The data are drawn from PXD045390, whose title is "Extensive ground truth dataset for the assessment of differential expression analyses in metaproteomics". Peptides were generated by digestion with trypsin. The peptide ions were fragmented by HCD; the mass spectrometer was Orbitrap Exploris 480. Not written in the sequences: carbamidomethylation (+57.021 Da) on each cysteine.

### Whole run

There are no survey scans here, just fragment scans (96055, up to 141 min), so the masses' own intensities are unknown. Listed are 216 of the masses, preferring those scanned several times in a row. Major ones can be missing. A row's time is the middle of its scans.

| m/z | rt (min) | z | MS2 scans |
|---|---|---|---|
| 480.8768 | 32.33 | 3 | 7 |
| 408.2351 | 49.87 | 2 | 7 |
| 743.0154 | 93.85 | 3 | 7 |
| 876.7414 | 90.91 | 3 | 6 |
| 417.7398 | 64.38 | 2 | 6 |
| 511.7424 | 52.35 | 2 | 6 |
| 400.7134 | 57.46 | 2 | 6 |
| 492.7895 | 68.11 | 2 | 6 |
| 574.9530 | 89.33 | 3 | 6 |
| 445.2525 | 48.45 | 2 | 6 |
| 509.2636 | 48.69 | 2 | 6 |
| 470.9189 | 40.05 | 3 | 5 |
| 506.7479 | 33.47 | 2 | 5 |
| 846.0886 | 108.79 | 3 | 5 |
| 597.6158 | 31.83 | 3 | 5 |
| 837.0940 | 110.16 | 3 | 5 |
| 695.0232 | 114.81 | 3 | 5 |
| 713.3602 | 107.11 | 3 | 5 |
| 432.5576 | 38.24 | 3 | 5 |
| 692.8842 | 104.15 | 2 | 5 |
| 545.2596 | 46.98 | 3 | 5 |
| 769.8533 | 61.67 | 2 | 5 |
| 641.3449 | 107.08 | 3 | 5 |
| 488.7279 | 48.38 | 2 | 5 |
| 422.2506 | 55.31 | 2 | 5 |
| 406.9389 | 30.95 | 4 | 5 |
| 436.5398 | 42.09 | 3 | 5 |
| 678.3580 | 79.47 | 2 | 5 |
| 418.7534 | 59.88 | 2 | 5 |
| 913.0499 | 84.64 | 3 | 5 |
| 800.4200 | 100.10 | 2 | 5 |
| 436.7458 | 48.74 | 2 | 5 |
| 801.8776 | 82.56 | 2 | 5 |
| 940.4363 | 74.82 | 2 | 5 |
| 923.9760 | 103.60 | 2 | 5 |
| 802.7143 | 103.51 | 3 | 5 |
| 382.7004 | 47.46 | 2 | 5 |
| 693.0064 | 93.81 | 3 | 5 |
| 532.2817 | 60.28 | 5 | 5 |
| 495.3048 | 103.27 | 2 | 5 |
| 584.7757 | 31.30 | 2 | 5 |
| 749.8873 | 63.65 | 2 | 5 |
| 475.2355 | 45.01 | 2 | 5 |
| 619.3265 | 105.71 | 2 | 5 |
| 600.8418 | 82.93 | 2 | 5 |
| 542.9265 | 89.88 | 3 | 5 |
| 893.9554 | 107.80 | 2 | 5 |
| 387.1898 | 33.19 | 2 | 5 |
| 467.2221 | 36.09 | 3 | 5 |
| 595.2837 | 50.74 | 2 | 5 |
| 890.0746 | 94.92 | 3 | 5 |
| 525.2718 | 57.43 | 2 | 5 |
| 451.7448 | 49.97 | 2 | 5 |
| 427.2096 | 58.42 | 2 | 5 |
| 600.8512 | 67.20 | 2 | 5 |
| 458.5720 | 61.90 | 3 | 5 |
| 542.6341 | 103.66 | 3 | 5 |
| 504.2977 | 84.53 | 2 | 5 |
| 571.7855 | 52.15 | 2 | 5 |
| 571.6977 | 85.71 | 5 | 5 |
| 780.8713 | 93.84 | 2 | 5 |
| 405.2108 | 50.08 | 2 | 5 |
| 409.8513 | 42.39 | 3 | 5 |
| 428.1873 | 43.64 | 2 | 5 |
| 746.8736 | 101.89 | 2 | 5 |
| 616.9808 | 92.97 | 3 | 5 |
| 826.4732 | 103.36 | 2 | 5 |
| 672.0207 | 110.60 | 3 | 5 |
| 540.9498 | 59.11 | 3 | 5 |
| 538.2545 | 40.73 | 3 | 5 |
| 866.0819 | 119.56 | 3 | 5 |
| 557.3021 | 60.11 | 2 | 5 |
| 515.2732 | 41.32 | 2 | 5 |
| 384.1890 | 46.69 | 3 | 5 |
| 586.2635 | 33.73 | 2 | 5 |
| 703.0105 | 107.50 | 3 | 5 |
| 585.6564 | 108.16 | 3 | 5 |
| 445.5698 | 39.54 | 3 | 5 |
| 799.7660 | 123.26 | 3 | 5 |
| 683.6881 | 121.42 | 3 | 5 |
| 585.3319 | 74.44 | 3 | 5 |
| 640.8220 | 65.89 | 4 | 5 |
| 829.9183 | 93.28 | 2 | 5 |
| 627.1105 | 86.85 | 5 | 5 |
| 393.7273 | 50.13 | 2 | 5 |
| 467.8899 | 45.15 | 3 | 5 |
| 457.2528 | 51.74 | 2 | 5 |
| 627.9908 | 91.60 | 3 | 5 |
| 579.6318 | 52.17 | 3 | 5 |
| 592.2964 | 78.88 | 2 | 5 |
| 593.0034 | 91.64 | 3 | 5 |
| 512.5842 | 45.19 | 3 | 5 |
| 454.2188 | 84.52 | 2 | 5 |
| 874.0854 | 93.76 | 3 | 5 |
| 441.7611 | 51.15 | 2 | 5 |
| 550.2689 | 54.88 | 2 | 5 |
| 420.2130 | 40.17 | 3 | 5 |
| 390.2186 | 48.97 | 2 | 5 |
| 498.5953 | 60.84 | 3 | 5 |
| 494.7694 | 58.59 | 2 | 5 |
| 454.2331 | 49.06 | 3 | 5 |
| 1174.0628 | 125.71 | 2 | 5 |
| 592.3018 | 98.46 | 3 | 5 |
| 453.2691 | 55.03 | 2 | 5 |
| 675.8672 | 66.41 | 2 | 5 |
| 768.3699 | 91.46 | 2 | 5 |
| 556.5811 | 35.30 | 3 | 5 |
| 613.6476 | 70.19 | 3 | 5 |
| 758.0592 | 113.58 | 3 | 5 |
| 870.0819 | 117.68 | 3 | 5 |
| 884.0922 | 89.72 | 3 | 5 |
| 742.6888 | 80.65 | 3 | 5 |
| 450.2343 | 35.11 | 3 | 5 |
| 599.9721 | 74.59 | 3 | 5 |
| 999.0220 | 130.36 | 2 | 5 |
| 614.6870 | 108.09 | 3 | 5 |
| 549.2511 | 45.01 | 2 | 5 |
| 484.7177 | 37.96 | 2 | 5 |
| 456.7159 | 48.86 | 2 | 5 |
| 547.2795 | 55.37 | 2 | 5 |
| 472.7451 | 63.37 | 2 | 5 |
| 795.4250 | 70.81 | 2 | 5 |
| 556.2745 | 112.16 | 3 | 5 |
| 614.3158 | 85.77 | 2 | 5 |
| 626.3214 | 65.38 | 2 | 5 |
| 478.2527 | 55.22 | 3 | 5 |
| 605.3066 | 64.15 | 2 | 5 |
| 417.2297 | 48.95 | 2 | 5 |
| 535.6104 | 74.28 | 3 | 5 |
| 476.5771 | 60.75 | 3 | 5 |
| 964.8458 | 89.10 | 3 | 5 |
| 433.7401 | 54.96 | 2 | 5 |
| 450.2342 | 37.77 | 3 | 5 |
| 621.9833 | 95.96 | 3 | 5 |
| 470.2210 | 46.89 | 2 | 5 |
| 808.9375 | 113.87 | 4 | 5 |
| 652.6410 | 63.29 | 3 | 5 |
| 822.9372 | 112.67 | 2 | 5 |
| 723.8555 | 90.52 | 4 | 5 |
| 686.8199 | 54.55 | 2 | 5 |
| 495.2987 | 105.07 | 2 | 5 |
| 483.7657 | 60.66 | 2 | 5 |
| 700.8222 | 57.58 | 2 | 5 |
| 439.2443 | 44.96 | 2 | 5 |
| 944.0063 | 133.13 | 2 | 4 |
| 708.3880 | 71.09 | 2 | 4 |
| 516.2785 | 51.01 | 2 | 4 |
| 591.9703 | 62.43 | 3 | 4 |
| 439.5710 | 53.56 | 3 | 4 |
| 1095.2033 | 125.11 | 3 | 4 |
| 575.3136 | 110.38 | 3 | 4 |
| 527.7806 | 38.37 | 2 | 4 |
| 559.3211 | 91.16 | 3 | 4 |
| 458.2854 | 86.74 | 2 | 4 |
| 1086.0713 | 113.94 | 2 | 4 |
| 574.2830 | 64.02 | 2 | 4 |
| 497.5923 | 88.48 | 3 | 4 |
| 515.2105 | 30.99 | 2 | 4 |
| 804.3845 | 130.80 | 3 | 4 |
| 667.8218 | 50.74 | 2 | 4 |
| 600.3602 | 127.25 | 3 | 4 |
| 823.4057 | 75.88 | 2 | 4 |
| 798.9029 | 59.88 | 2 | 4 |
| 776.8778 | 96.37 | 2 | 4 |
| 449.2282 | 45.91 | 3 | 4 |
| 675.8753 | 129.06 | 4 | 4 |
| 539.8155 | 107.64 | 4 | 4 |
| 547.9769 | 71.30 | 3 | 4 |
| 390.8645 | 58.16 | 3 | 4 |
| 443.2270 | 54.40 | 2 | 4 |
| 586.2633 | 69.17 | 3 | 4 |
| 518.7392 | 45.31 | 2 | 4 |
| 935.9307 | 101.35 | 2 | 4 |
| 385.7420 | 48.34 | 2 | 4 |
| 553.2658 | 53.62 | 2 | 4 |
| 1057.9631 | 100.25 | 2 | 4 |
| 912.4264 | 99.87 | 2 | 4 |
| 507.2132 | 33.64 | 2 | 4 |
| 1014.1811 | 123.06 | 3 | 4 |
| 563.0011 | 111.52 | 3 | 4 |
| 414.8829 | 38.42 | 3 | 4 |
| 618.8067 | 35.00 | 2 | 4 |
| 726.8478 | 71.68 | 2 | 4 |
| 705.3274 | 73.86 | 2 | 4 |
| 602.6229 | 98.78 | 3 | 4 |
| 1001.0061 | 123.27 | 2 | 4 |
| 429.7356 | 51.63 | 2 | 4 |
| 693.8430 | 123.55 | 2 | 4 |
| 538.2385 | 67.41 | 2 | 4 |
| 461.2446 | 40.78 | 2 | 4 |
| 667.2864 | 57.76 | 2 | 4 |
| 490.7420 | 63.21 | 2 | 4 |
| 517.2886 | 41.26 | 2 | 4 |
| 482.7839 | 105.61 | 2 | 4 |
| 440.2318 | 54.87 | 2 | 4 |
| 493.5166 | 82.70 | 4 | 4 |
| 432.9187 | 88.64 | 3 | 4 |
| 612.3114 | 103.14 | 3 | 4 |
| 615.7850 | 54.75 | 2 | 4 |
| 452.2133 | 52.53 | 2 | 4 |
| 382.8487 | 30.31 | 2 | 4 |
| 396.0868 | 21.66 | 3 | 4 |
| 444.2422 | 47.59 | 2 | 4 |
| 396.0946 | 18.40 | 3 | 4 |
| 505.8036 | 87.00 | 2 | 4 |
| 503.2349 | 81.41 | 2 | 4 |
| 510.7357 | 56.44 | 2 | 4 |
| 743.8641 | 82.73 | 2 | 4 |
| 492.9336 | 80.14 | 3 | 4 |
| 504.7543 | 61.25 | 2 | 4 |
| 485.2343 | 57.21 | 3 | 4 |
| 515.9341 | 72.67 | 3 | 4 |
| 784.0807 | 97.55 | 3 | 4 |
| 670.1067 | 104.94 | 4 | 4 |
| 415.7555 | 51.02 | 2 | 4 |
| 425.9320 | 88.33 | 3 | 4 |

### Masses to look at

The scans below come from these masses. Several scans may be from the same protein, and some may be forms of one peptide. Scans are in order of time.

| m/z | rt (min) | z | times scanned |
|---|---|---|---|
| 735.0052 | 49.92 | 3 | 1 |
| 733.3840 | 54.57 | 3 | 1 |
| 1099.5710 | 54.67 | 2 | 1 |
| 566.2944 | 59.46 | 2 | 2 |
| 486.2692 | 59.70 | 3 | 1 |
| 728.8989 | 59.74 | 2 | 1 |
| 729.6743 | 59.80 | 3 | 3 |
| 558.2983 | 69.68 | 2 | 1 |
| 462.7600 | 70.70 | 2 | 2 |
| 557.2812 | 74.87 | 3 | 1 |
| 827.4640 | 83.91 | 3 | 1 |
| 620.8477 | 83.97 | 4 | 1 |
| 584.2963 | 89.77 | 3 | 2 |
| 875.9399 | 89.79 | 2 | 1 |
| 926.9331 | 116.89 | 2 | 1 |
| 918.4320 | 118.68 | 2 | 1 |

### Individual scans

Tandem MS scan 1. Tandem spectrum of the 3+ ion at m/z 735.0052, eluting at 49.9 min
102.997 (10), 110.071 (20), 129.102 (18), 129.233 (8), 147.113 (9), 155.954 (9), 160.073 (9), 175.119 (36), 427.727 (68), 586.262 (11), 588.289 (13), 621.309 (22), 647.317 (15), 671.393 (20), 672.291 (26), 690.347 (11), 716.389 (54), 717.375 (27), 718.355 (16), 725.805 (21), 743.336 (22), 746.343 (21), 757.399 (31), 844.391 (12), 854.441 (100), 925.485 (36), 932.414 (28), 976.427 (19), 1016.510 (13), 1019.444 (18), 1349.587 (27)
Sequence: RDDDAVATDM[+15.9949]TAAPPAASQQR
Certainty: strong, 90%
Source protein: Cell division protein FtsZ (ftsZ, Q1ME42, Rhizobium johnstonii)
Annotation:
175.119	y1
427.727	y8²⁺
672.291	b6
743.336	b7
757.399	y7
844.391	b8
854.441	y8
925.485	y9
1349.587	b13

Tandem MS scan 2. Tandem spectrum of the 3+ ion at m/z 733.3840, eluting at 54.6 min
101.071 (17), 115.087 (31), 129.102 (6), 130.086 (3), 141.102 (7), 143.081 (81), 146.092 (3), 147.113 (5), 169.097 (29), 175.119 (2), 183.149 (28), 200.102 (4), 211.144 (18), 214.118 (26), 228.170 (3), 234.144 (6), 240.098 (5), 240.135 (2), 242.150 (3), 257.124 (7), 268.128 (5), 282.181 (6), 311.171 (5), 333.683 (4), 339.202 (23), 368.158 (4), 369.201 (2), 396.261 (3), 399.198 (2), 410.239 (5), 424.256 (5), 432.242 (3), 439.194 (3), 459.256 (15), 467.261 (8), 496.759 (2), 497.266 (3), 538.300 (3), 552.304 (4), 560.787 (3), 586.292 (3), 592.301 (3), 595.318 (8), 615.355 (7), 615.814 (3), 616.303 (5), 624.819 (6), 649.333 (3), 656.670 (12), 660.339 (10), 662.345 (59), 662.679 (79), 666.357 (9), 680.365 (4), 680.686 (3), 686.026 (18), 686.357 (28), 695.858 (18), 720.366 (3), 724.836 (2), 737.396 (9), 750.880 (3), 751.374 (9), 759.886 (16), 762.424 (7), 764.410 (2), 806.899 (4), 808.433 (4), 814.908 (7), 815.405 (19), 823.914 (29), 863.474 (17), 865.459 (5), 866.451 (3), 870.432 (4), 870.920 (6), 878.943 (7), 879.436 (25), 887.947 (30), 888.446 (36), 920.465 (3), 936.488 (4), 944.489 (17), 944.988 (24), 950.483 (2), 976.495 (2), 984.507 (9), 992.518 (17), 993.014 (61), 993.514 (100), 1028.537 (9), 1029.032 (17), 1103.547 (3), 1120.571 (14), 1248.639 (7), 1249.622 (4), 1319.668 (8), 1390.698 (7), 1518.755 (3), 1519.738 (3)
Sequence: AAAPLQQQAAQQETFRPQSK
Certainty: very strong, 99%
Source protein: Cell division protein FtsZ (ftsZ, Q1ME42, Rhizobium johnstonii)
Annotation:
101.071	immonium Q
115.087	a2
129.102	y1-H2O
130.086	y1-NH3
141.102	int. AP-CO
143.081	b2
147.113	y1
169.097	int. AP
183.149	int. PL-CO
200.102	int. QA
211.144	int. PL
214.118	b3
234.144	y2
240.135	int. AAP
242.150	int. LQ
257.124	int. QQ
282.181	int. APL
311.171	b4
339.202	int. PLQ
396.261	a5
399.198	int. QQAA
410.239	int. APLQ
424.256	b5
432.242	y7²⁺
459.256	y4
467.261	int. PLQQ
496.759	y8²⁺
560.787	y9²⁺
595.318	int. PLQQQ
615.355	y5
615.814	y10-H2O²⁺
616.303	y10-NH3²⁺
624.819	y10²⁺
660.339	y11²⁺
662.345	y17³⁺
662.679	y17³⁺ isotope
666.357	int. PLQQQA
680.365	b7
686.026	y18³⁺
686.357	y18³⁺ isotope
695.858	y12²⁺
750.880	y13-H2O²⁺
751.374	y13-NH3²⁺
759.886	y13²⁺
762.424	y6
808.433	b8
814.908	y14-H2O²⁺
815.405	y14-NH3²⁺
823.914	y14²⁺
863.474	y7
870.432	b16²⁺
878.943	y15-H2O²⁺
879.436	y15-NH3²⁺
887.947	y15²⁺
888.446	y15²⁺ isotope
944.489	y16²⁺
944.988	y16²⁺ isotope
984.507	y17-NH3²⁺
992.518	y8
993.014	y17²⁺
993.514	y17²⁺ isotope
1028.537	y18²⁺
1029.032	y18²⁺ isotope
1103.547	y9-NH3
1120.571	y9
1248.639	y10
1319.668	y11
1390.698	y12
1518.755	y13

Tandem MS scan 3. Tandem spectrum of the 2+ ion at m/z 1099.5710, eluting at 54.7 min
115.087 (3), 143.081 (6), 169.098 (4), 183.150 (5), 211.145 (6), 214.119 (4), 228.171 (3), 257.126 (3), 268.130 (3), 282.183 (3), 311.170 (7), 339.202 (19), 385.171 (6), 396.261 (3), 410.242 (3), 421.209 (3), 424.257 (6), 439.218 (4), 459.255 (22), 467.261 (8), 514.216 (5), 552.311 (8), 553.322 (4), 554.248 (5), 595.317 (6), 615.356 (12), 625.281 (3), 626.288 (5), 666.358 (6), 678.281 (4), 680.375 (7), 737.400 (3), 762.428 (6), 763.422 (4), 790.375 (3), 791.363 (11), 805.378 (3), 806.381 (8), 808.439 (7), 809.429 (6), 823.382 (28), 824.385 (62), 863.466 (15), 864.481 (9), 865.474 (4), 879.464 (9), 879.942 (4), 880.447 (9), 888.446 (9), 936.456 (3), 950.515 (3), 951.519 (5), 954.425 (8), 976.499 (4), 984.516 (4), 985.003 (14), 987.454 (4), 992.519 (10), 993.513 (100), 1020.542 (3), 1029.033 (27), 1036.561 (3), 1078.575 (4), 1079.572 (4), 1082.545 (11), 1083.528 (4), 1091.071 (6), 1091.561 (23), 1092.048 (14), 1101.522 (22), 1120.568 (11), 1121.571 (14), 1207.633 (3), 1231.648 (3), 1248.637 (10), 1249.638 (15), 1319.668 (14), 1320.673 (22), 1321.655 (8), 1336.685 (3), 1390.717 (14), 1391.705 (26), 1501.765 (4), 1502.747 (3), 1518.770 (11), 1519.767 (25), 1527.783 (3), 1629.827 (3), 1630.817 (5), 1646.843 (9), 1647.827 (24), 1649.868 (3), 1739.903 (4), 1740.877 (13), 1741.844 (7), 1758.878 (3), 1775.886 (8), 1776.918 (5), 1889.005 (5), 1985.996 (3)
Same neutral mass as scan 2, at another charge and at about the same time. Recurring here: scan 2's y6, y7, y8, y9, y10, y11, y12 and y13.
Sequence: AAAPLQQQAAQQETFRPQSK
Certainty: very strong, 99%
Source protein: Cell division protein FtsZ (ftsZ, Q1ME42, Rhizobium johnstonii)
Annotation:
115.087	a2
143.081	b2
214.119	b3
282.183	int. APL
311.170	b4
339.202	int. PLQ
396.261	a5
410.242	int. APLQ
424.257	b5
459.255	y4
467.261	int. PLQQ
552.311	b6
615.356	y5
666.358	int. PLQQQA
680.375	b7
762.428	y6
808.439	b8
863.466	y7
879.464	b9
950.515	b10
984.516	y17-NH3²⁺
992.519	y8
1078.575	b11
1079.572	b11 isotope
1091.071	p-NH3²⁺
1120.568	y9
1121.571	y9 isotope
1248.637	y10
1249.638	y10 isotope
1319.668	y11
1320.673	y11 isotope
1390.717	y12
1501.765	y13-NH3
1518.770	y13
1629.827	y14-NH3
1630.817	y14-NH3 isotope
1646.843	y14
1739.903	b16

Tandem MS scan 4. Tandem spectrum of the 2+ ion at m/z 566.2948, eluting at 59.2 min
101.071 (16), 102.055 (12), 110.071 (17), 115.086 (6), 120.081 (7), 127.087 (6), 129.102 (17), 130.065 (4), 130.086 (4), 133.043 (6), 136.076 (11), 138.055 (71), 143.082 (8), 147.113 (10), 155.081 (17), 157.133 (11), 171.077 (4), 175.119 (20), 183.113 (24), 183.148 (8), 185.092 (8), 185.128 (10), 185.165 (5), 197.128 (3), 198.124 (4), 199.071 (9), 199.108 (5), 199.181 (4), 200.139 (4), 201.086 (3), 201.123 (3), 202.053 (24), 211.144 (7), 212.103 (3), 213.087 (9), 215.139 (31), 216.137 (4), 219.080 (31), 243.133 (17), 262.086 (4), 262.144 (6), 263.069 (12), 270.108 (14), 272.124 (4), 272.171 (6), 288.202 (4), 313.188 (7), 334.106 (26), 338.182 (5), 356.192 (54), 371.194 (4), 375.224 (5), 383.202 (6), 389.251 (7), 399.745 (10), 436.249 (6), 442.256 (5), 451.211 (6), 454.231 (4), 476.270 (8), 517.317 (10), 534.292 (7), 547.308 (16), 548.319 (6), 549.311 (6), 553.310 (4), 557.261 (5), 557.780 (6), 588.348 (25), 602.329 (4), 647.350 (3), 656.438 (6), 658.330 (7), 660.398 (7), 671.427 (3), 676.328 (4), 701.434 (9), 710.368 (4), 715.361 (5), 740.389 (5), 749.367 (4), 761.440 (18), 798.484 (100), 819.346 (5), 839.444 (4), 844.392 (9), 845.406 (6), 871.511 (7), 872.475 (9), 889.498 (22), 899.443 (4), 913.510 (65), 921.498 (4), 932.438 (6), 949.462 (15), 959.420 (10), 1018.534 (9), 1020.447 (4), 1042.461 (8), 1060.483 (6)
Sequence: AM[+15.9949]DPIAQTIR
Certainty: very strong, 99%
Source protein: Cell division protein FtsZ (ftsZ, Q1ME42, Rhizobium johnstonii)
Annotation:
101.071	immonium Q
155.081	b2-CH4SO
175.119	y1
219.080	b2
270.108	b3-CH4SO
288.202	y2
313.188	int. IAQ
334.106	b3
389.251	y3
399.745	y7²⁺
534.292	p-CH4SO²⁺
557.780	p-NH3²⁺
588.348	y5
701.434	y6
798.484	y7
844.392	b8
913.510	y8

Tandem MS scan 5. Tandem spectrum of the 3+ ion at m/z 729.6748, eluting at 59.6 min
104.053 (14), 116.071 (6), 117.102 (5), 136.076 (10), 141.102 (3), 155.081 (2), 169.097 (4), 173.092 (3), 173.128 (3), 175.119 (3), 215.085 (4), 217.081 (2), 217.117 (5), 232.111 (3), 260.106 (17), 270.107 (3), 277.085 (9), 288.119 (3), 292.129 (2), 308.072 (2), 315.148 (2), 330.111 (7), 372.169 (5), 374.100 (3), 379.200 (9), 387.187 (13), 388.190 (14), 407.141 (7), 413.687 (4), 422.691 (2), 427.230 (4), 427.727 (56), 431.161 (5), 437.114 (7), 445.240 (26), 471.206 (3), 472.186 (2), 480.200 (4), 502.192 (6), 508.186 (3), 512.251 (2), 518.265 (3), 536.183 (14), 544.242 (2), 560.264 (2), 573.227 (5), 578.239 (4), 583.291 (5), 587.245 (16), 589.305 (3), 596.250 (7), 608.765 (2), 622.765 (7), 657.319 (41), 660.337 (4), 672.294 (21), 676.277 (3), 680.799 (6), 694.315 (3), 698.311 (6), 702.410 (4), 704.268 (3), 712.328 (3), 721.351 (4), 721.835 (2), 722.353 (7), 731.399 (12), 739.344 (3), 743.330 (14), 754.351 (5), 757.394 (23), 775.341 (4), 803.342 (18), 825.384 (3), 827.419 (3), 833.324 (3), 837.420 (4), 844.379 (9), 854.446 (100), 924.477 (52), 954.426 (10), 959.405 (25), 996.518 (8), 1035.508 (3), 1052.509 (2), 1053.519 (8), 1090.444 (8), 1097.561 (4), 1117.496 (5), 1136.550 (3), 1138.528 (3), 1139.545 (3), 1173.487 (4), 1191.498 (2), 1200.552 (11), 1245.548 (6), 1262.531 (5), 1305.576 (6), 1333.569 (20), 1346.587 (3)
Relative to scan 1, this peptide measures about 15.99 Da lighter. Shared peaks include that scan's b6, b7, b8, y1, y7, y8 and y8²⁺. Shifted by that mass: scan 1's b13 to 1333.569.
Sequence: RDDDAVATDMTAAPPAASQQR
Certainty: very strong, 99%
Source protein: Cell division protein FtsZ (ftsZ, Q1ME42, Rhizobium johnstonii)
Annotation:
104.053	immonium M
141.102	int. AP-CO
155.081	int. AT-H2O
169.097	int. AP
173.092	int. AT
175.119	y1
217.081	int. TD
270.107	int. ATD-H2O
288.119	int. ATD
372.169	b7²⁺
379.200	y7²⁺
387.187	int. VATD
413.687	b8-H2O²⁺
422.691	b8²⁺
427.727	y8²⁺
471.206	b9-H2O²⁺
502.192	b4
518.265	y4
573.227	b5
587.245	b11-H2O²⁺
589.305	y5
596.250	b11²⁺
622.765	b12-H2O²⁺
660.337	y6
672.294	b6
743.330	b7
757.394	y7
837.420	y8-NH3
844.379	b8
854.446	y8
959.405	b9
996.518	y10
1090.444	b10
1097.561	y11
1173.487	b11-H2O
1191.498	b11
1262.531	b12
1305.576	a13
1333.569	b13

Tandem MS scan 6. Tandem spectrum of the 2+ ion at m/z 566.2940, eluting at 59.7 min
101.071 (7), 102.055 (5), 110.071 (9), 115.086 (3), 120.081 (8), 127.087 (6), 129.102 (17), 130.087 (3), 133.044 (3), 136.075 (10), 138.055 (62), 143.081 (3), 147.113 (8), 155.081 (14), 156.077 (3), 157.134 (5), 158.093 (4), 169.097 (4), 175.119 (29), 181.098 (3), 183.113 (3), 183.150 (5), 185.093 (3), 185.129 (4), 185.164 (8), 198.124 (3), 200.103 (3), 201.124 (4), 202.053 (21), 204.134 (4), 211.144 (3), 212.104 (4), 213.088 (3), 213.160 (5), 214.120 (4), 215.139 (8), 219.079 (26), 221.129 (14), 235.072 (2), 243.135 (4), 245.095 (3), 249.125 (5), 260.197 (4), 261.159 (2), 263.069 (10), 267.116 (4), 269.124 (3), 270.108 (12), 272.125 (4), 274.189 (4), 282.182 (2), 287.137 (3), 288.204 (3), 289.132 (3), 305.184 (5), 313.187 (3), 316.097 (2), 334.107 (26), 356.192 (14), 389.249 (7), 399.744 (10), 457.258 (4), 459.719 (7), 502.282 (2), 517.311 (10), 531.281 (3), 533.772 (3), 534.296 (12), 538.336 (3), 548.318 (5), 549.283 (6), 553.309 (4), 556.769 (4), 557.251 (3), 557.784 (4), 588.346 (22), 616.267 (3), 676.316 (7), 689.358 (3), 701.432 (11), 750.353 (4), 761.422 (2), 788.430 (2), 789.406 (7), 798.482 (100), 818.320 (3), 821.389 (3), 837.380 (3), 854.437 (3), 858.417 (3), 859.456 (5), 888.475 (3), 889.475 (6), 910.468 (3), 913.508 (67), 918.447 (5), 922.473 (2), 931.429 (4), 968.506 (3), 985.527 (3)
The same precursor as scan 4 and at about the same time. The peaks in common include scan 4's y1, y2, y3, y5, y6, y7, y7²⁺ and y8.
Sequence: AM[+15.9949]DPIAQTIR
Certainty: very strong, 99%
Source protein: Cell division protein FtsZ (ftsZ, Q1ME42, Rhizobium johnstonii)
Annotation:
101.071	immonium Q
155.081	b2-CH4SO
157.134	int. IA-CO
158.093	y1-NH3
175.119	y1
183.150	int. PI-CO
185.093	int. DP-CO
185.129	int. IA
200.103	int. AQ
211.144	int. PI
213.088	int. DP
215.139	int. TI
219.079	b2
263.069	int. M[+15.9949]D
270.108	b3-CH4SO
282.182	int. PIA
288.204	y2
313.187	int. IAQ
316.097	b3-H2O
334.107	b3
389.249	y3
399.744	y7²⁺
457.258	y8²⁺
517.311	y4
534.296	p-CH4SO²⁺
557.784	p-NH3²⁺
588.346	y5
701.432	y6
798.482	y7
913.508	y8

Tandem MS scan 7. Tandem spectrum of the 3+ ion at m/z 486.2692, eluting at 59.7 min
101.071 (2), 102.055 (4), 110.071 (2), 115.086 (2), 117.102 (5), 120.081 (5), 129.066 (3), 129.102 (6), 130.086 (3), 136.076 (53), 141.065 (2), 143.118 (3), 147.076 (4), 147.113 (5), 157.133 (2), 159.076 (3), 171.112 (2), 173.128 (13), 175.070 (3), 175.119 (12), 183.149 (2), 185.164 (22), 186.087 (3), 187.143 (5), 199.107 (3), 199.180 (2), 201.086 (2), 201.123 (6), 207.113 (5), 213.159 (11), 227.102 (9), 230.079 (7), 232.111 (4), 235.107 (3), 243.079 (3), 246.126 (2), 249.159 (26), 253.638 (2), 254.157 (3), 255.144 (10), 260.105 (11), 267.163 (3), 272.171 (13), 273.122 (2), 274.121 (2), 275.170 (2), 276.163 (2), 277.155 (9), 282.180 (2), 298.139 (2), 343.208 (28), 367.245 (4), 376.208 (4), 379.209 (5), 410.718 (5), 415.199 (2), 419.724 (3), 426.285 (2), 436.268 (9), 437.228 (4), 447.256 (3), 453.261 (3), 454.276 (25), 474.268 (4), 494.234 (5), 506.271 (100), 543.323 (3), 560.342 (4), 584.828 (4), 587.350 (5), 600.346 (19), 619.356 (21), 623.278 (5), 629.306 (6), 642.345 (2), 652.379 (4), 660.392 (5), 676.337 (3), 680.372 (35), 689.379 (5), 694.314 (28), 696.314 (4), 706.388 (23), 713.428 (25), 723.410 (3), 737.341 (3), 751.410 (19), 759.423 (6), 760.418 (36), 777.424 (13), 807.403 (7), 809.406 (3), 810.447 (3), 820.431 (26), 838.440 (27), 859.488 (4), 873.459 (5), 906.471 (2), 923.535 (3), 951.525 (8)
Sequence: RPLSPEASLYAPR
Certainty: very strong, 99%
Source protein: Cell division protein FtsZ (ftsZ, Q1ME42, Rhizobium johnstonii)
Annotation:
102.055	immonium E
136.076	immonium Y
141.065	int. AS-H2O
159.076	int. AS
173.128	int. LS-CO
175.119	y1
199.107	int. PE-CO
201.086	int. EA
201.123	int. LS
207.113	int. YA-CO
227.102	int. PE
235.107	int. YA
249.159	int. LY-CO
253.638	y4²⁺
255.144	y2-NH3
267.163	b5-H2O²⁺
272.171	y2
277.155	int. LY
298.139	int. PEA
343.208	y3
367.245	b3
376.208	b7²⁺
410.718	b8-H2O²⁺
419.724	b8²⁺
426.285	a4
436.268	b4-H2O
454.276	b4
506.271	y4
619.356	y5
652.379	a6
680.372	b6
706.388	y6
723.410	a7
751.410	b7
777.424	y7
810.447	a8
820.431	b8-H2O
838.440	b8
906.471	y8
923.535	a9
951.525	b9
Probable co-eluting peptide: LVAEIGGVSK (2+), giving y1 147.113, b2 213.159, y5 447.256, y6 560.342, y7 689.379, y8 760.418, y9 859.488

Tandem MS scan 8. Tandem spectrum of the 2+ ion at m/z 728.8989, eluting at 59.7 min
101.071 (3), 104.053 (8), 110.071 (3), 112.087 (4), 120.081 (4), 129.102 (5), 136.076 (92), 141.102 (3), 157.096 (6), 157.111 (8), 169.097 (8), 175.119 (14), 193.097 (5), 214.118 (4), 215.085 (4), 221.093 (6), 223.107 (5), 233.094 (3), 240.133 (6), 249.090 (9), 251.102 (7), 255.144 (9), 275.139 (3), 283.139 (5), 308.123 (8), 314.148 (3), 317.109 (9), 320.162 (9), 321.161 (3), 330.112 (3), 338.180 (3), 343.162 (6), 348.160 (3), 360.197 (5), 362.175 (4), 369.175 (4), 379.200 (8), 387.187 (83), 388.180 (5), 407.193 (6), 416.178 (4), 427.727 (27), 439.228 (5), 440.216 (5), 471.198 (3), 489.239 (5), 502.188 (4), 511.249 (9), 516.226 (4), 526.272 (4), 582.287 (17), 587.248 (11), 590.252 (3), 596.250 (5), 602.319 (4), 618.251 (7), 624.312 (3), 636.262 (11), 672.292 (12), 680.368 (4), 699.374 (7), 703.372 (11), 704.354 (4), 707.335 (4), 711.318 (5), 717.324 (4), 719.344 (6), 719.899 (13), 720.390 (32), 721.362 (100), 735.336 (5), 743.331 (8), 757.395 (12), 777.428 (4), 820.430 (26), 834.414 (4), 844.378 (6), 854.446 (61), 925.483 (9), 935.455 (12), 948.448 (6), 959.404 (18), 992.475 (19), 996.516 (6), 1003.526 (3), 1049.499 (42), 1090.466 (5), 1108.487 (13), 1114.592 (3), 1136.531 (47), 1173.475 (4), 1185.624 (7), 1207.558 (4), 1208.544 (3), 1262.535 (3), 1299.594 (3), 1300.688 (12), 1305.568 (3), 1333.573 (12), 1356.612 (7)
The same neutral mass as scan 7, in a different charge state and at about the same time. The peaks in common include scan 7's b6, y1 and y7.
Sequence: RPLSPEASLYAPR
Certainty: very strong, 99%
Source protein: Cell division protein FtsZ (ftsZ, Q1ME42, Rhizobium johnstonii)
Annotation:
112.087	immonium R-NH3
136.076	immonium Y
175.119	y1
255.144	y2-NH3
489.239	y4-NH3
602.319	y11²⁺
680.368	b6
719.899	p-H2O²⁺
720.390	p-NH3²⁺
777.428	y7
820.430	b8-H2O
1003.526	y9
1114.592	b10
1185.624	b11
1300.688	y12
Probable co-eluting peptide: VGYSGGDVPNATYR (2+), giving b2 157.096, b3 320.162, y2 338.180, b4 407.193, y3 439.228, y5 624.312, b7 636.262, y6 721.362, y8 935.455, y9 992.475, y10 1049.499, y11 1136.531, y12 1299.594, y13 1356.612

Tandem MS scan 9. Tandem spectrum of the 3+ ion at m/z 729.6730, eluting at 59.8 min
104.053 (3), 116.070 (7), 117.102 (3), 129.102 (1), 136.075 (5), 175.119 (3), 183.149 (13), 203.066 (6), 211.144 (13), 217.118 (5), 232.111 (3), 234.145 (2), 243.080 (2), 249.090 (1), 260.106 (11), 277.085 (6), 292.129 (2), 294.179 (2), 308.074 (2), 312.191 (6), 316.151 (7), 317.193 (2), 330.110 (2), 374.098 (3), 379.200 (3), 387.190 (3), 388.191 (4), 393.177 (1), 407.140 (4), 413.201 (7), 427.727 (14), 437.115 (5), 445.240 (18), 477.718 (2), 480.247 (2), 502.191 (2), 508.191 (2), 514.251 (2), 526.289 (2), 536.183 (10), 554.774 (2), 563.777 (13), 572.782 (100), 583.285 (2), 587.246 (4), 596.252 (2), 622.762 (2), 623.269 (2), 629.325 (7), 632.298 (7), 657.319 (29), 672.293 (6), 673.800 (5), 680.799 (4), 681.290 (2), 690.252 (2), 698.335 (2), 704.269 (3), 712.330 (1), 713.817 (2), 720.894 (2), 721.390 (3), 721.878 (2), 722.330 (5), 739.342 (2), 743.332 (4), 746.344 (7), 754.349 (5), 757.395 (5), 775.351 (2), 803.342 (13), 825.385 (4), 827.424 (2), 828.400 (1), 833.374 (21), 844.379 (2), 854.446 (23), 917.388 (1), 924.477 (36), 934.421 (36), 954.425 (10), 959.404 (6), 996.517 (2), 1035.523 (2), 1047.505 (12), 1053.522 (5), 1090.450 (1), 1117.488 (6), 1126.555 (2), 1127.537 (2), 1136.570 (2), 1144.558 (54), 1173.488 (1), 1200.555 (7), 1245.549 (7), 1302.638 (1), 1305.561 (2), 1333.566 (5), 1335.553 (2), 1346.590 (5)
Same precursor as scan 5 and at about the same time. The peaks in common include scan 5's b11²⁺, b13, y1, y7, y7²⁺, y8, y8²⁺ and y10.
Sequence: RDDDAVATDMTAAPPAASQQR
Certainty: very strong, 99%
Source protein: Cell division protein FtsZ (ftsZ, Q1ME42, Rhizobium johnstonii)
Annotation:
104.053	immonium M
175.119	y1
379.200	y7²⁺
427.727	y8²⁺
502.191	b4
587.246	b11-H2O²⁺
596.252	b11²⁺
622.762	b12-H2O²⁺
623.269	b12-H2O²⁺ isotope
672.293	b6
743.332	b7
757.395	y7
844.379	b8
854.446	y8
959.404	b9
996.517	y10
1090.450	b10
1173.488	b11-H2O
1333.566	b13
Probable co-eluting peptide: SDIPLTSNGEEAAR (2+), giving b2 203.066, b3 316.151, y3 317.193, b4 413.201, b5 526.289, y6 632.298, y7 746.344, y8 833.374, y9 934.421, y10 1047.505, y11 1144.558

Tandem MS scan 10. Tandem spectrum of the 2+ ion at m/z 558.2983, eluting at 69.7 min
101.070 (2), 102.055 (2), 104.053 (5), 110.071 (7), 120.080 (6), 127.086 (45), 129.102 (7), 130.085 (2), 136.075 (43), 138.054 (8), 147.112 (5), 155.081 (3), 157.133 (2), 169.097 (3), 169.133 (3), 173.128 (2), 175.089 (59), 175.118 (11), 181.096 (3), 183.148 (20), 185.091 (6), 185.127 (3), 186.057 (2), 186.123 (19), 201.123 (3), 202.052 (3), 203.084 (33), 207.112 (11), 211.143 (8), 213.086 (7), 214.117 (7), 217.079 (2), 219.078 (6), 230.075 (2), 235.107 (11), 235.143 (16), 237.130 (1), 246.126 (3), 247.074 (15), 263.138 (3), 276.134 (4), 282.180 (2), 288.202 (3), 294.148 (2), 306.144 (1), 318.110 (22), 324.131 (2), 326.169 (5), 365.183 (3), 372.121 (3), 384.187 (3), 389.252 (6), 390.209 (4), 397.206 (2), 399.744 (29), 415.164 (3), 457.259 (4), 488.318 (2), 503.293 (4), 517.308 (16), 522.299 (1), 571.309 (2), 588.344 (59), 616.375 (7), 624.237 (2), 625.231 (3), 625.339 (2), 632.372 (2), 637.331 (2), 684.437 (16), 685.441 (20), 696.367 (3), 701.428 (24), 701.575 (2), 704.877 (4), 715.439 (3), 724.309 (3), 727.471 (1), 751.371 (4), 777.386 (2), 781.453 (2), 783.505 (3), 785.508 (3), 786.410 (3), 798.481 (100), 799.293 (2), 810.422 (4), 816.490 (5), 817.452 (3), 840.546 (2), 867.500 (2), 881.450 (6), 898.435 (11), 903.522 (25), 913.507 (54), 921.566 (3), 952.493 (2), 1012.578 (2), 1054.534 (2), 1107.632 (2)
Compared with scan 6, the neutral mass is about 15.99 Da lighter. Recurring here: scan 6's y3, y4, y5, y6, y7, y7²⁺, y8 and y8²⁺. Shifted by that mass: scan 6's b2 to 203.084, b3 to 318.110.
Sequence: AMDPIAQTIR
Certainty: very strong, 99%
Source protein: Cell division protein FtsZ (ftsZ, Q1ME42, Rhizobium johnstonii)
Annotation:
101.070	immonium Q
104.053	immonium M
157.133	int. IA-CO
175.089	a2
175.118	y1
183.148	int. PI-CO
185.091	int. DP-CO
185.127	int. IA
203.084	b2
211.143	int. PI
213.086	int. DP
219.078	int. MD-CO
247.074	int. MD
282.180	int. PIA
288.202	y2
318.110	b3
326.169	int. DPI
389.252	y3
397.206	int. DPIA
399.744	y7²⁺
415.164	b4
457.259	y8²⁺
517.308	y4
588.344	y5
701.428	y6
781.453	y7-NH3
798.481	y7
913.507	y8
Probable co-eluting peptide: NVSTVILGASR (2+), giving b2 214.117, y4 390.209, y5 503.293, y6 616.375, y7 715.439, y8 816.490, y9 903.522

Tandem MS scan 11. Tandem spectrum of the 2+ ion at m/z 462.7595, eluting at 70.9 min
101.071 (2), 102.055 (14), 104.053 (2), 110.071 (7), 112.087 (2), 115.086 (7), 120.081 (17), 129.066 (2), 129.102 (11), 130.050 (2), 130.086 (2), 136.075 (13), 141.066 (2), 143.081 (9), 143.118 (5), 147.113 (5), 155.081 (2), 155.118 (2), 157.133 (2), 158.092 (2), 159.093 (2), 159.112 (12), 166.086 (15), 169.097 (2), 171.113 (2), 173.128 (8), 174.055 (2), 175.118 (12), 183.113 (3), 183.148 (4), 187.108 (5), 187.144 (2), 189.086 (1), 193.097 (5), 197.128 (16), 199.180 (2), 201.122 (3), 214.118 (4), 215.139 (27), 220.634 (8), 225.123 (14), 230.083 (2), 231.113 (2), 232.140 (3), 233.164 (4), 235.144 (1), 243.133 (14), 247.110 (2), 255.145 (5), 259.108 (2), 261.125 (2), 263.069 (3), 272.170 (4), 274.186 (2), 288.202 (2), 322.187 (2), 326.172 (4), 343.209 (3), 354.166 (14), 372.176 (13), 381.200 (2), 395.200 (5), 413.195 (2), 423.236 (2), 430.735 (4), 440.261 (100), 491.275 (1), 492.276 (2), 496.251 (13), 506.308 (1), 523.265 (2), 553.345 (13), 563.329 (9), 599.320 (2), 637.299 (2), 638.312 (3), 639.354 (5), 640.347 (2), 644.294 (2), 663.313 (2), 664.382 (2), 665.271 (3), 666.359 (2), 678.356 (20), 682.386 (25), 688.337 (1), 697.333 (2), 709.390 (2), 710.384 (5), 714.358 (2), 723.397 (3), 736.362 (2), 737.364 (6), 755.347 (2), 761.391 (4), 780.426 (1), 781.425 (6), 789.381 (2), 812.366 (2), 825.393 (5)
Sequence: ELEIPAPR
Certainty: very strong, 99%
Source protein: Cell division protein FtsZ (ftsZ, Q1ME42, Rhizobium johnstonii)
Annotation:
102.055	a1
112.087	immonium R-NH3
158.092	y1-NH3
169.097	int. PA
175.118	y1
215.139	a2
220.634	y4²⁺
225.123	b2-H2O
243.133	b2
255.145	y2-NH3
272.170	y2
343.209	y3
354.166	b3-H2O
372.176	b3
423.236	y4-NH3
440.261	y4
553.345	y5
664.382	y6-H2O
682.386	y6

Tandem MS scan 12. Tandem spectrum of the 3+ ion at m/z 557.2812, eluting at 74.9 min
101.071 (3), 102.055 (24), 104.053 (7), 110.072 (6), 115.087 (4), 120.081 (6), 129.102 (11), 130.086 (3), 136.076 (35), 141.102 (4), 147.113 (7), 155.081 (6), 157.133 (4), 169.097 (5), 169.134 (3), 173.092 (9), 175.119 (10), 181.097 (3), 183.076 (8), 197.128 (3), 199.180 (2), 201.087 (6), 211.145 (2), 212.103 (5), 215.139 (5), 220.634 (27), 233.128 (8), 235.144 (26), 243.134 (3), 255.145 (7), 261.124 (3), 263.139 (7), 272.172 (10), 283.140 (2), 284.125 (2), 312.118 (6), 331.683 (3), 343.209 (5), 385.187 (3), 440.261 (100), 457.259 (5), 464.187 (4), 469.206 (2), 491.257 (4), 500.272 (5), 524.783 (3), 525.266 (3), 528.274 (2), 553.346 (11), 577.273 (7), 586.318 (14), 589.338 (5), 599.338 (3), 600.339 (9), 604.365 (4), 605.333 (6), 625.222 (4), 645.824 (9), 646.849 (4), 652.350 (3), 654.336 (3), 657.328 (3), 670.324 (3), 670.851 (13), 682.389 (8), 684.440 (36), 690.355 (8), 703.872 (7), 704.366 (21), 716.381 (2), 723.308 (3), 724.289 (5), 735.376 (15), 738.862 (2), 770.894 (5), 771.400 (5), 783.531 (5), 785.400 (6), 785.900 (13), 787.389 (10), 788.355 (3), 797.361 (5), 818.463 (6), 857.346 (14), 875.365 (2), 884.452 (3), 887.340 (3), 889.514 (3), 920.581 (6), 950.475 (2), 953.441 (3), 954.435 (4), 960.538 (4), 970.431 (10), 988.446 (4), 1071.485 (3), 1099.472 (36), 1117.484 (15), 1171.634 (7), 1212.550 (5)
Compared with scan 11, the neutral mass is about 745.32 Da heavier. Shared peaks include that scan's y1, y2, y3, y4, y4²⁺, y5 and y6. Moved by the same mass: scan 11's b2 to 988.446 (b8 here), b3 to 1117.484 (b9 here).
Sequence: EAEMERELEIPAPR
Certainty: very strong, 99%
Source protein: Cell division protein FtsZ (ftsZ, Q1ME42, Rhizobium johnstonii)
Annotation:
102.055	a1
104.053	immonium M
141.102	int. PA-CO
169.097	int. PA
173.092	a2
175.119	y1
183.076	b2-H2O
201.087	b2
211.145	int. IP
215.139	int. EL-CO
220.634	y4²⁺
243.134	int. EL
255.145	y2-NH3
272.172	y2
312.118	b3-H2O
343.209	y3
440.261	y4
553.346	y5
605.333	y10²⁺
670.851	y11²⁺
682.389	y6
735.376	y12²⁺
770.894	y13²⁺
771.400	y13²⁺ isotope
857.346	b7-H2O
875.365	b7
970.431	b8-H2O
988.446	b8
1099.472	b9-H2O
1117.484	b9
1212.550	b10-H2O

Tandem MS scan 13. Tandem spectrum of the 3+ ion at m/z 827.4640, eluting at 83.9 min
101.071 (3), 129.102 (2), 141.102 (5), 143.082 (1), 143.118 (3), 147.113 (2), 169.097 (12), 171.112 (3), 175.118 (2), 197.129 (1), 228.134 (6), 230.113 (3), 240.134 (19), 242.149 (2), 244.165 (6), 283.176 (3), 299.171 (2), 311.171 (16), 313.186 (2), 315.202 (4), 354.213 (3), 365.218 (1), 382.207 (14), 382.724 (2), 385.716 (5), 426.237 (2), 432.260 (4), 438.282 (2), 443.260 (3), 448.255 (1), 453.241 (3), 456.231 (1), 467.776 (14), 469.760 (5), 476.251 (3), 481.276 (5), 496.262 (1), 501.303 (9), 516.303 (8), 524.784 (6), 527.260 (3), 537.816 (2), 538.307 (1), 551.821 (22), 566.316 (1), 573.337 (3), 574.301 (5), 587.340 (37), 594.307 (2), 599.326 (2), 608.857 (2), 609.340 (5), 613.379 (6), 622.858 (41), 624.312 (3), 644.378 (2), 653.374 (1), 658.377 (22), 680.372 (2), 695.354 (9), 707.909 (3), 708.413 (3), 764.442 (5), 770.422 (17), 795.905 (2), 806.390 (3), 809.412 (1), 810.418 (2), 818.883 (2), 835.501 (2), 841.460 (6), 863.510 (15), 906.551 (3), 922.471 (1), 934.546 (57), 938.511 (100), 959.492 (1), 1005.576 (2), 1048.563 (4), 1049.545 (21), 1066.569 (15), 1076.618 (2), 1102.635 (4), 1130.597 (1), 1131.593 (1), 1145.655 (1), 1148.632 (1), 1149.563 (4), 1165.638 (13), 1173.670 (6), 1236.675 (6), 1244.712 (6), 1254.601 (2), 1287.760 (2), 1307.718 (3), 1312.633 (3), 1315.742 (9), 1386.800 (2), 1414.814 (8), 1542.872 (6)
Sequence: PAIRPSAAVAPAAAAVQPAPVMQAPK
Certainty: very strong, 99%
Source protein: Cell division protein FtsZ (ftsZ, Q1ME42, Rhizobium johnstonii)
Annotation:
101.071	immonium Q
129.102	y1-H2O
141.102	a2
143.082	int. AA
143.118	int. AV-CO
147.113	y1
169.097	b2
171.112	int. AV
197.129	int. PV
228.134	int. VQ
230.113	int. SAA
240.134	int. APA
242.149	int. AAV
244.165	y2
299.171	int. AVQ
311.171	int. APAA
313.186	int. AAVA
315.202	y3
365.218	int. PAPV
382.207	int. PAAAA
382.724	b8²⁺
385.716	y7²⁺
426.237	y4-NH3
432.260	b9²⁺
438.282	b4
443.260	y4
456.231	int. PVMQ
467.776	b10²⁺
469.760	y9²⁺
481.276	int. PAAAAV
516.303	b11²⁺
527.260	int. PVMQA
551.821	b12²⁺
574.301	y5
587.340	b13²⁺
622.858	b14²⁺
624.312	int. PAPVMQ
658.377	b15²⁺
707.909	b16²⁺
708.413	b16²⁺ isotope
764.442	b8
770.422	y7
841.460	y8
863.510	b9
906.551	a10
934.546	b10
938.511	y9
1049.545	y10-NH3
1066.569	y10
1102.635	b12
1165.638	y11
1173.670	b13
1236.675	y12
1244.712	b14
1287.760	a15
1307.718	y13
1315.742	b15
1414.814	b16
1542.872	b17

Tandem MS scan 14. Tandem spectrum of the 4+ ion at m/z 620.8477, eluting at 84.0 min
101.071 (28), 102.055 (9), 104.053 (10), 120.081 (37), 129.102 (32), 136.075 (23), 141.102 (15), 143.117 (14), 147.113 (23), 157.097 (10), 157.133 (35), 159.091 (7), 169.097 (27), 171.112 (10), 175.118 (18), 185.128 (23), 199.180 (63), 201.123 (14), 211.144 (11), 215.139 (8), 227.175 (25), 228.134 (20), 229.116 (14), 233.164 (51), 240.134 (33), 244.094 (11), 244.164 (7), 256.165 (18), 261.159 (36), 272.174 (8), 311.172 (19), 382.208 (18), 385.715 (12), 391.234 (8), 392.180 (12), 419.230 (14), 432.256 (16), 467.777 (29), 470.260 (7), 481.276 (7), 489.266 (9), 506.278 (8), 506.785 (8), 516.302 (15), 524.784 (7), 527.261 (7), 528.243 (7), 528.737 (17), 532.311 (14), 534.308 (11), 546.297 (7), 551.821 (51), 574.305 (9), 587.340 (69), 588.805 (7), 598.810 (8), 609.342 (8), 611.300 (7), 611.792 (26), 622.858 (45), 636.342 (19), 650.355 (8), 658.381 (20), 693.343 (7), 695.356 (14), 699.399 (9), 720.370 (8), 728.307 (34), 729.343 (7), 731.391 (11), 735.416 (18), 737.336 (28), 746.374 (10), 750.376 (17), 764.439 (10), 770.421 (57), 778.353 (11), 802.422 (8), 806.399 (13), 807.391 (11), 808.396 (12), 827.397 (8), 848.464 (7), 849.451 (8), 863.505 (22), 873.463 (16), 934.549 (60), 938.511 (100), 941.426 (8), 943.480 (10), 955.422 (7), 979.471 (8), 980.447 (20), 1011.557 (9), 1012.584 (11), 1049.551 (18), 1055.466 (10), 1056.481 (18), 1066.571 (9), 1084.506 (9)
Same neutral mass as scan 13, at another charge and at about the same time. Shared peaks include that scan's b15²⁺, y1, y2, y5, y7, y7²⁺, y9 and y10.
Sequence: PAIRPSAAVAPAAAAVQPAPVMQAPK
Certainty: very strong, 99%
Source protein: Cell division protein FtsZ (ftsZ, Q1ME42, Rhizobium johnstonii)
Annotation:
101.071	immonium Q
104.053	immonium M
129.102	y1-H2O
141.102	a2
147.113	y1
169.097	b2
240.134	int. APA
244.164	y2
311.172	int. APAA
382.208	int. PAAAA
385.715	y7²⁺
432.256	b9²⁺
467.777	b10²⁺
481.276	int. PAAAAV
516.302	b11²⁺
527.261	int. PVMQA
551.821	b12²⁺
574.305	y5
587.340	b13²⁺
622.858	b14²⁺
658.381	b15²⁺
699.399	b16-NH3²⁺
764.439	b8
770.421	y7
863.505	b9
934.549	b10
938.511	y9
1049.551	y10-NH3
1066.571	y10

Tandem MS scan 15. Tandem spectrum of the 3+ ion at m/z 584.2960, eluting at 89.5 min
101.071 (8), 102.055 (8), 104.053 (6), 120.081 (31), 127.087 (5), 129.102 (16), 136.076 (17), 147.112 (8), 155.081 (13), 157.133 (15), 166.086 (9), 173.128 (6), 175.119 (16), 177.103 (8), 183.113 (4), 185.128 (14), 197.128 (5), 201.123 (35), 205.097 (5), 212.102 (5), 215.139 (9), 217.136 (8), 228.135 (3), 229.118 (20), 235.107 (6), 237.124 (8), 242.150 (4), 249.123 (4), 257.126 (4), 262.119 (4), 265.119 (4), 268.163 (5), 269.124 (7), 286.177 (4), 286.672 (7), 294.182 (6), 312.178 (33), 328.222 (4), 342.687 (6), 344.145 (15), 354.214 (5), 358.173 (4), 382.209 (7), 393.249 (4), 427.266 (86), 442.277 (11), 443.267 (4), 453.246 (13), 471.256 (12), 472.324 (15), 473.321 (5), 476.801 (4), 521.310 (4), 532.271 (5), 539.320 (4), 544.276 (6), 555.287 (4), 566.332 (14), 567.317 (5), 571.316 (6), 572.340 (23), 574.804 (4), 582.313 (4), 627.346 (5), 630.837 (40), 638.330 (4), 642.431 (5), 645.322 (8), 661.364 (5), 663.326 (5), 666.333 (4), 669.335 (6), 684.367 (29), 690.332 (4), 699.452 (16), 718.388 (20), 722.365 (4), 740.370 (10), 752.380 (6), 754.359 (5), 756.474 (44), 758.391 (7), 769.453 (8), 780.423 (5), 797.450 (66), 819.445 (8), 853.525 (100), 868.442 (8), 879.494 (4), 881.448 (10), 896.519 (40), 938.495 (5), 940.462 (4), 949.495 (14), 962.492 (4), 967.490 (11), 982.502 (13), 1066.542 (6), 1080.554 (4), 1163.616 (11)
Sequence: VEDFPPVVQAELDHR
Certainty: very strong, 99%
Source protein: Cell division protein FtsZ (ftsZ, Q1ME42, Rhizobium johnstonii)
Annotation:
101.071	immonium Q
102.055	immonium E
120.081	immonium F
175.119	y1
201.123	a2
229.118	b2
294.182	int. PPV
312.178	y2
344.145	b3
393.249	int. PPVV
521.310	int. PPVVQ
582.313	y10²⁺
630.837	y11²⁺
669.335	y5
722.365	y6-H2O
740.370	y6
949.495	y8-H2O
967.490	y8
1163.616	y10

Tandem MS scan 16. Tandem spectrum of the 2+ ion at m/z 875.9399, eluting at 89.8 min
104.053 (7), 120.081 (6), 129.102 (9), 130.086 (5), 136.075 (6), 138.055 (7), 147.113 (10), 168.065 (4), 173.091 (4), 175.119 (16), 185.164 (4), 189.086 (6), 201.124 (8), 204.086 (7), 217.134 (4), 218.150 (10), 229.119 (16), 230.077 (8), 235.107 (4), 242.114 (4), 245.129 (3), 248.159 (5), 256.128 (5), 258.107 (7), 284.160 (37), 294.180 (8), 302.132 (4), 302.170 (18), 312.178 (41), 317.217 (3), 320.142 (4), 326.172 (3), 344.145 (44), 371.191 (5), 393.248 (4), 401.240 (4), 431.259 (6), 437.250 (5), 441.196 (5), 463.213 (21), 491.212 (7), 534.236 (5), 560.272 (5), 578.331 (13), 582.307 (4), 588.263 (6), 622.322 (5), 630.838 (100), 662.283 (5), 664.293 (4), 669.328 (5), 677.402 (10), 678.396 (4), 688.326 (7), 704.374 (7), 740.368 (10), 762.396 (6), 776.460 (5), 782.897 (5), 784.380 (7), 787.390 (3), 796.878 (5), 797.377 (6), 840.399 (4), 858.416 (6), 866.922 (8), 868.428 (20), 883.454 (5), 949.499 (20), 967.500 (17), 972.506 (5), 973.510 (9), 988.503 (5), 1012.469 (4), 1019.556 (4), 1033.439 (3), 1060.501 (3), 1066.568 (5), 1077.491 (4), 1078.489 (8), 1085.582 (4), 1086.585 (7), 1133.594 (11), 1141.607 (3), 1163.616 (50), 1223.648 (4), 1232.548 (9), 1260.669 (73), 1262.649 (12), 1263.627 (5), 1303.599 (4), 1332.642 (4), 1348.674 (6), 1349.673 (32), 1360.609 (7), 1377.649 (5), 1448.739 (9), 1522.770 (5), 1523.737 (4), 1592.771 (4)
The same neutral mass as scan 15, at another charge and at about the same time. The peaks in common include that scan's y1, y2, y5, y6, y8, y10, y10²⁺ and y11²⁺.
Sequence: VEDFPPVVQAELDHR
Certainty: very strong, 99%
Source protein: Cell division protein FtsZ (ftsZ, Q1ME42, Rhizobium johnstonii)
Annotation:
120.081	immonium F
175.119	y1
201.124	a2
217.134	int. FP-CO
229.119	b2
245.129	int. FP
294.180	int. PPV
312.178	y2
344.145	b3
393.248	int. PPVV
491.212	b4
560.272	a5
582.307	y10²⁺
588.263	b5
622.322	y11-NH3²⁺
630.838	y11²⁺
669.328	y5
704.374	y12²⁺
740.368	y6
784.380	b7
868.428	y7
883.454	b8
967.500	y8
1066.568	y9
1163.616	y10
1260.669	y11
1522.770	y13

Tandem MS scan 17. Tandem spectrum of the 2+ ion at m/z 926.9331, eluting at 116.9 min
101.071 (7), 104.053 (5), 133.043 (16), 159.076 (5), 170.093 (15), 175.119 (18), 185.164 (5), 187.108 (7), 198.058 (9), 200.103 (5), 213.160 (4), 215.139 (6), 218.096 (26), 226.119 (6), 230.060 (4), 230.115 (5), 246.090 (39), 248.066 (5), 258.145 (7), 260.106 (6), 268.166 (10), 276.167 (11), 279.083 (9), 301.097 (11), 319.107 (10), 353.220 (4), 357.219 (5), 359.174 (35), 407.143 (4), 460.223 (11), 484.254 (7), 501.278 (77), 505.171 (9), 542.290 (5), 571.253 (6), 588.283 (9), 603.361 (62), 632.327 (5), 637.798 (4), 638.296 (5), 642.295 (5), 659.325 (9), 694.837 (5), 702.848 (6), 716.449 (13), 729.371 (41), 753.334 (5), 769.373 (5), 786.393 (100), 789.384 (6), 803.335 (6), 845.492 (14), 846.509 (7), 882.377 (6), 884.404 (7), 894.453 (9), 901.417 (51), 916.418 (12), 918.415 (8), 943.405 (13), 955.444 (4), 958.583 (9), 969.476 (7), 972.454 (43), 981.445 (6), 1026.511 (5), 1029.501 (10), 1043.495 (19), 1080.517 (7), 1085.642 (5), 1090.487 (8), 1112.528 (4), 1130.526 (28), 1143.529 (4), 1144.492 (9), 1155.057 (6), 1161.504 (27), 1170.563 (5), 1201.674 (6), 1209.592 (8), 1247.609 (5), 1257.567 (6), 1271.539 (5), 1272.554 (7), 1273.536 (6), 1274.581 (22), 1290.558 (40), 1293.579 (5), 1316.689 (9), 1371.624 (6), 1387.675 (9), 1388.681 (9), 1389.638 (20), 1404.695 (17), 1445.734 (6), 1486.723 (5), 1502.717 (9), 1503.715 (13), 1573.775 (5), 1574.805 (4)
Sequence: MM[+15.9949]QEDDQLEIPAFLR isolated at M+1
Certainty: weak, 60%
Other possibilities: M[+15.9949]MQEDDQLEIPAFLR isolated at M+1 (very weak, 30%)
These differ only in where the modification sits.
Source protein: Cell division protein FtsZ (ftsZ, Q1ME42, Rhizobium johnstonii)
Annotation (first sequence):
101.071	immonium Q
104.053	immonium M
175.119	y1
279.083	b2
407.143	b3
603.361	y5
716.449	y6
845.492	y7
958.583	y8
1201.674	y10
1316.689	y11
1445.734	y12
1573.775	y13

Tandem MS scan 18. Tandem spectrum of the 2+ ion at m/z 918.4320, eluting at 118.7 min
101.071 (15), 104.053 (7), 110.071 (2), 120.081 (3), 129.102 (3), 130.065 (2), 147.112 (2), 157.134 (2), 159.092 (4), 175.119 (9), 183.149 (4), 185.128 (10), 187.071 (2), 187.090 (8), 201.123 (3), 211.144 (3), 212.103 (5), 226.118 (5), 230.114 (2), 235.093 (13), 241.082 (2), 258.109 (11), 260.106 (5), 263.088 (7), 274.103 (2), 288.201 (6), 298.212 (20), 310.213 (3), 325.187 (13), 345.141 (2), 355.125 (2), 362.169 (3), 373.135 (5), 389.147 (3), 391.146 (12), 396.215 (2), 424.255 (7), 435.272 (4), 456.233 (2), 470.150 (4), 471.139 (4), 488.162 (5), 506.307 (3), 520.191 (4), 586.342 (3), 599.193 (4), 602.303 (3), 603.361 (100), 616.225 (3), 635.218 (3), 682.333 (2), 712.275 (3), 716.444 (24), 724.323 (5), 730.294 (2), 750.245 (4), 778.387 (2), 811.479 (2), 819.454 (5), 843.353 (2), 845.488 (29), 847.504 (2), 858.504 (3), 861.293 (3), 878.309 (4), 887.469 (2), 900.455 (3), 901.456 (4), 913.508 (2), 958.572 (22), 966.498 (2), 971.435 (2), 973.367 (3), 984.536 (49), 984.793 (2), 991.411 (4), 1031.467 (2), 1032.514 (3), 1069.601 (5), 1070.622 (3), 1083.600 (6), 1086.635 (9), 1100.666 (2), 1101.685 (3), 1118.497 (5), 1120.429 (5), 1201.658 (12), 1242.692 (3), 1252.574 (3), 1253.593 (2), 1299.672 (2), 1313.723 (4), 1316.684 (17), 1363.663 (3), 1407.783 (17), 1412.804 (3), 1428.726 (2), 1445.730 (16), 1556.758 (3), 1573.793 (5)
Sequence: MMQEDDQLEIPAFLR
Certainty: very strong, 99%
Source protein: Cell division protein FtsZ (ftsZ, Q1ME42, Rhizobium johnstonii)
Annotation:
101.071	immonium Q
104.053	immonium M
120.081	immonium F
175.119	y1
183.149	int. IP-CO
211.144	int. IP
230.114	int. QE-CO
235.093	a2
258.109	int. QE
260.106	int. MQ
263.088	b2
288.201	y2
373.135	b3-H2O
389.147	int. MQE
391.146	b3
435.272	y3
488.162	int. QEDD
506.307	y4
520.191	b4
586.342	y5-NH3
603.361	y5
635.218	b5
716.444	y6
750.245	b6
778.387	y13-H2O²⁺
845.488	y7
878.309	b7
958.572	y8
973.367	b8-H2O
1069.601	y9-NH3
1086.635	y9
1120.429	b9
1201.658	y10
1316.684	y11
1445.730	y12
1556.758	y13-NH3
1573.793	y13
Probable co-eluting peptide: AIIMPNLVPPVVTSADAK (2+), giving y1 147.112, b2 185.128, b3 298.212, y10 984.536, y11 1083.600, y14 1407.783

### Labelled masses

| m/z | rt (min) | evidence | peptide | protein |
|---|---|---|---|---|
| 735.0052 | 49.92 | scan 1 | RDDDAVATDM[+15.9949]TAAPPAASQQR | ftsZ |
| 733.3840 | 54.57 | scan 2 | AAAPLQQQAAQQETFRPQSK | ftsZ |
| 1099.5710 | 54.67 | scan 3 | AAAPLQQQAAQQETFRPQSK | ftsZ |
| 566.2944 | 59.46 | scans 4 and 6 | AM[+15.9949]DPIAQTIR | ftsZ |
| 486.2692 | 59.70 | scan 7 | RPLSPEASLYAPR | ftsZ |
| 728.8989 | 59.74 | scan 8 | RPLSPEASLYAPR | ftsZ |
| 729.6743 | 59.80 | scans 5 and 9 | RDDDAVATDMTAAPPAASQQR | ftsZ |
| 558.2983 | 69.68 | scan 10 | AMDPIAQTIR | ftsZ |
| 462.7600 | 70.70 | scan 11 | ELEIPAPR | ftsZ |
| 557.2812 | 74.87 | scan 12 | EAEMERELEIPAPR | ftsZ |
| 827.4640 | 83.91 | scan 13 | PAIRPSAAVAPAAAAVQPAPVMQAPK | ftsZ |
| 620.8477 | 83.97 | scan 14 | PAIRPSAAVAPAAAAVQPAPVMQAPK | ftsZ |
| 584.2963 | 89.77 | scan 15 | VEDFPPVVQAELDHR | ftsZ |
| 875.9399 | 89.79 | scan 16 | VEDFPPVVQAELDHR | ftsZ |
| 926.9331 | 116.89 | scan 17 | MM[+15.9949]QEDDQLEIPAFLR isolated at M+1 (site uncertain) | ftsZ |
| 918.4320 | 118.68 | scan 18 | MMQEDDQLEIPAFLR | ftsZ |

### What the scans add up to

- Scans 1, 2, 3, 4, 5, 6, 7, 8, 9, 10, 11, 12, 13, 14, 15, 16, 17 and 18: 9 peptides of Cell division protein FtsZ (ftsZ, Q1ME42, Rhizobium johnstonii). These scans cover residues 337-406, 463-477, 505-538 and 554-568 of its 572 residues.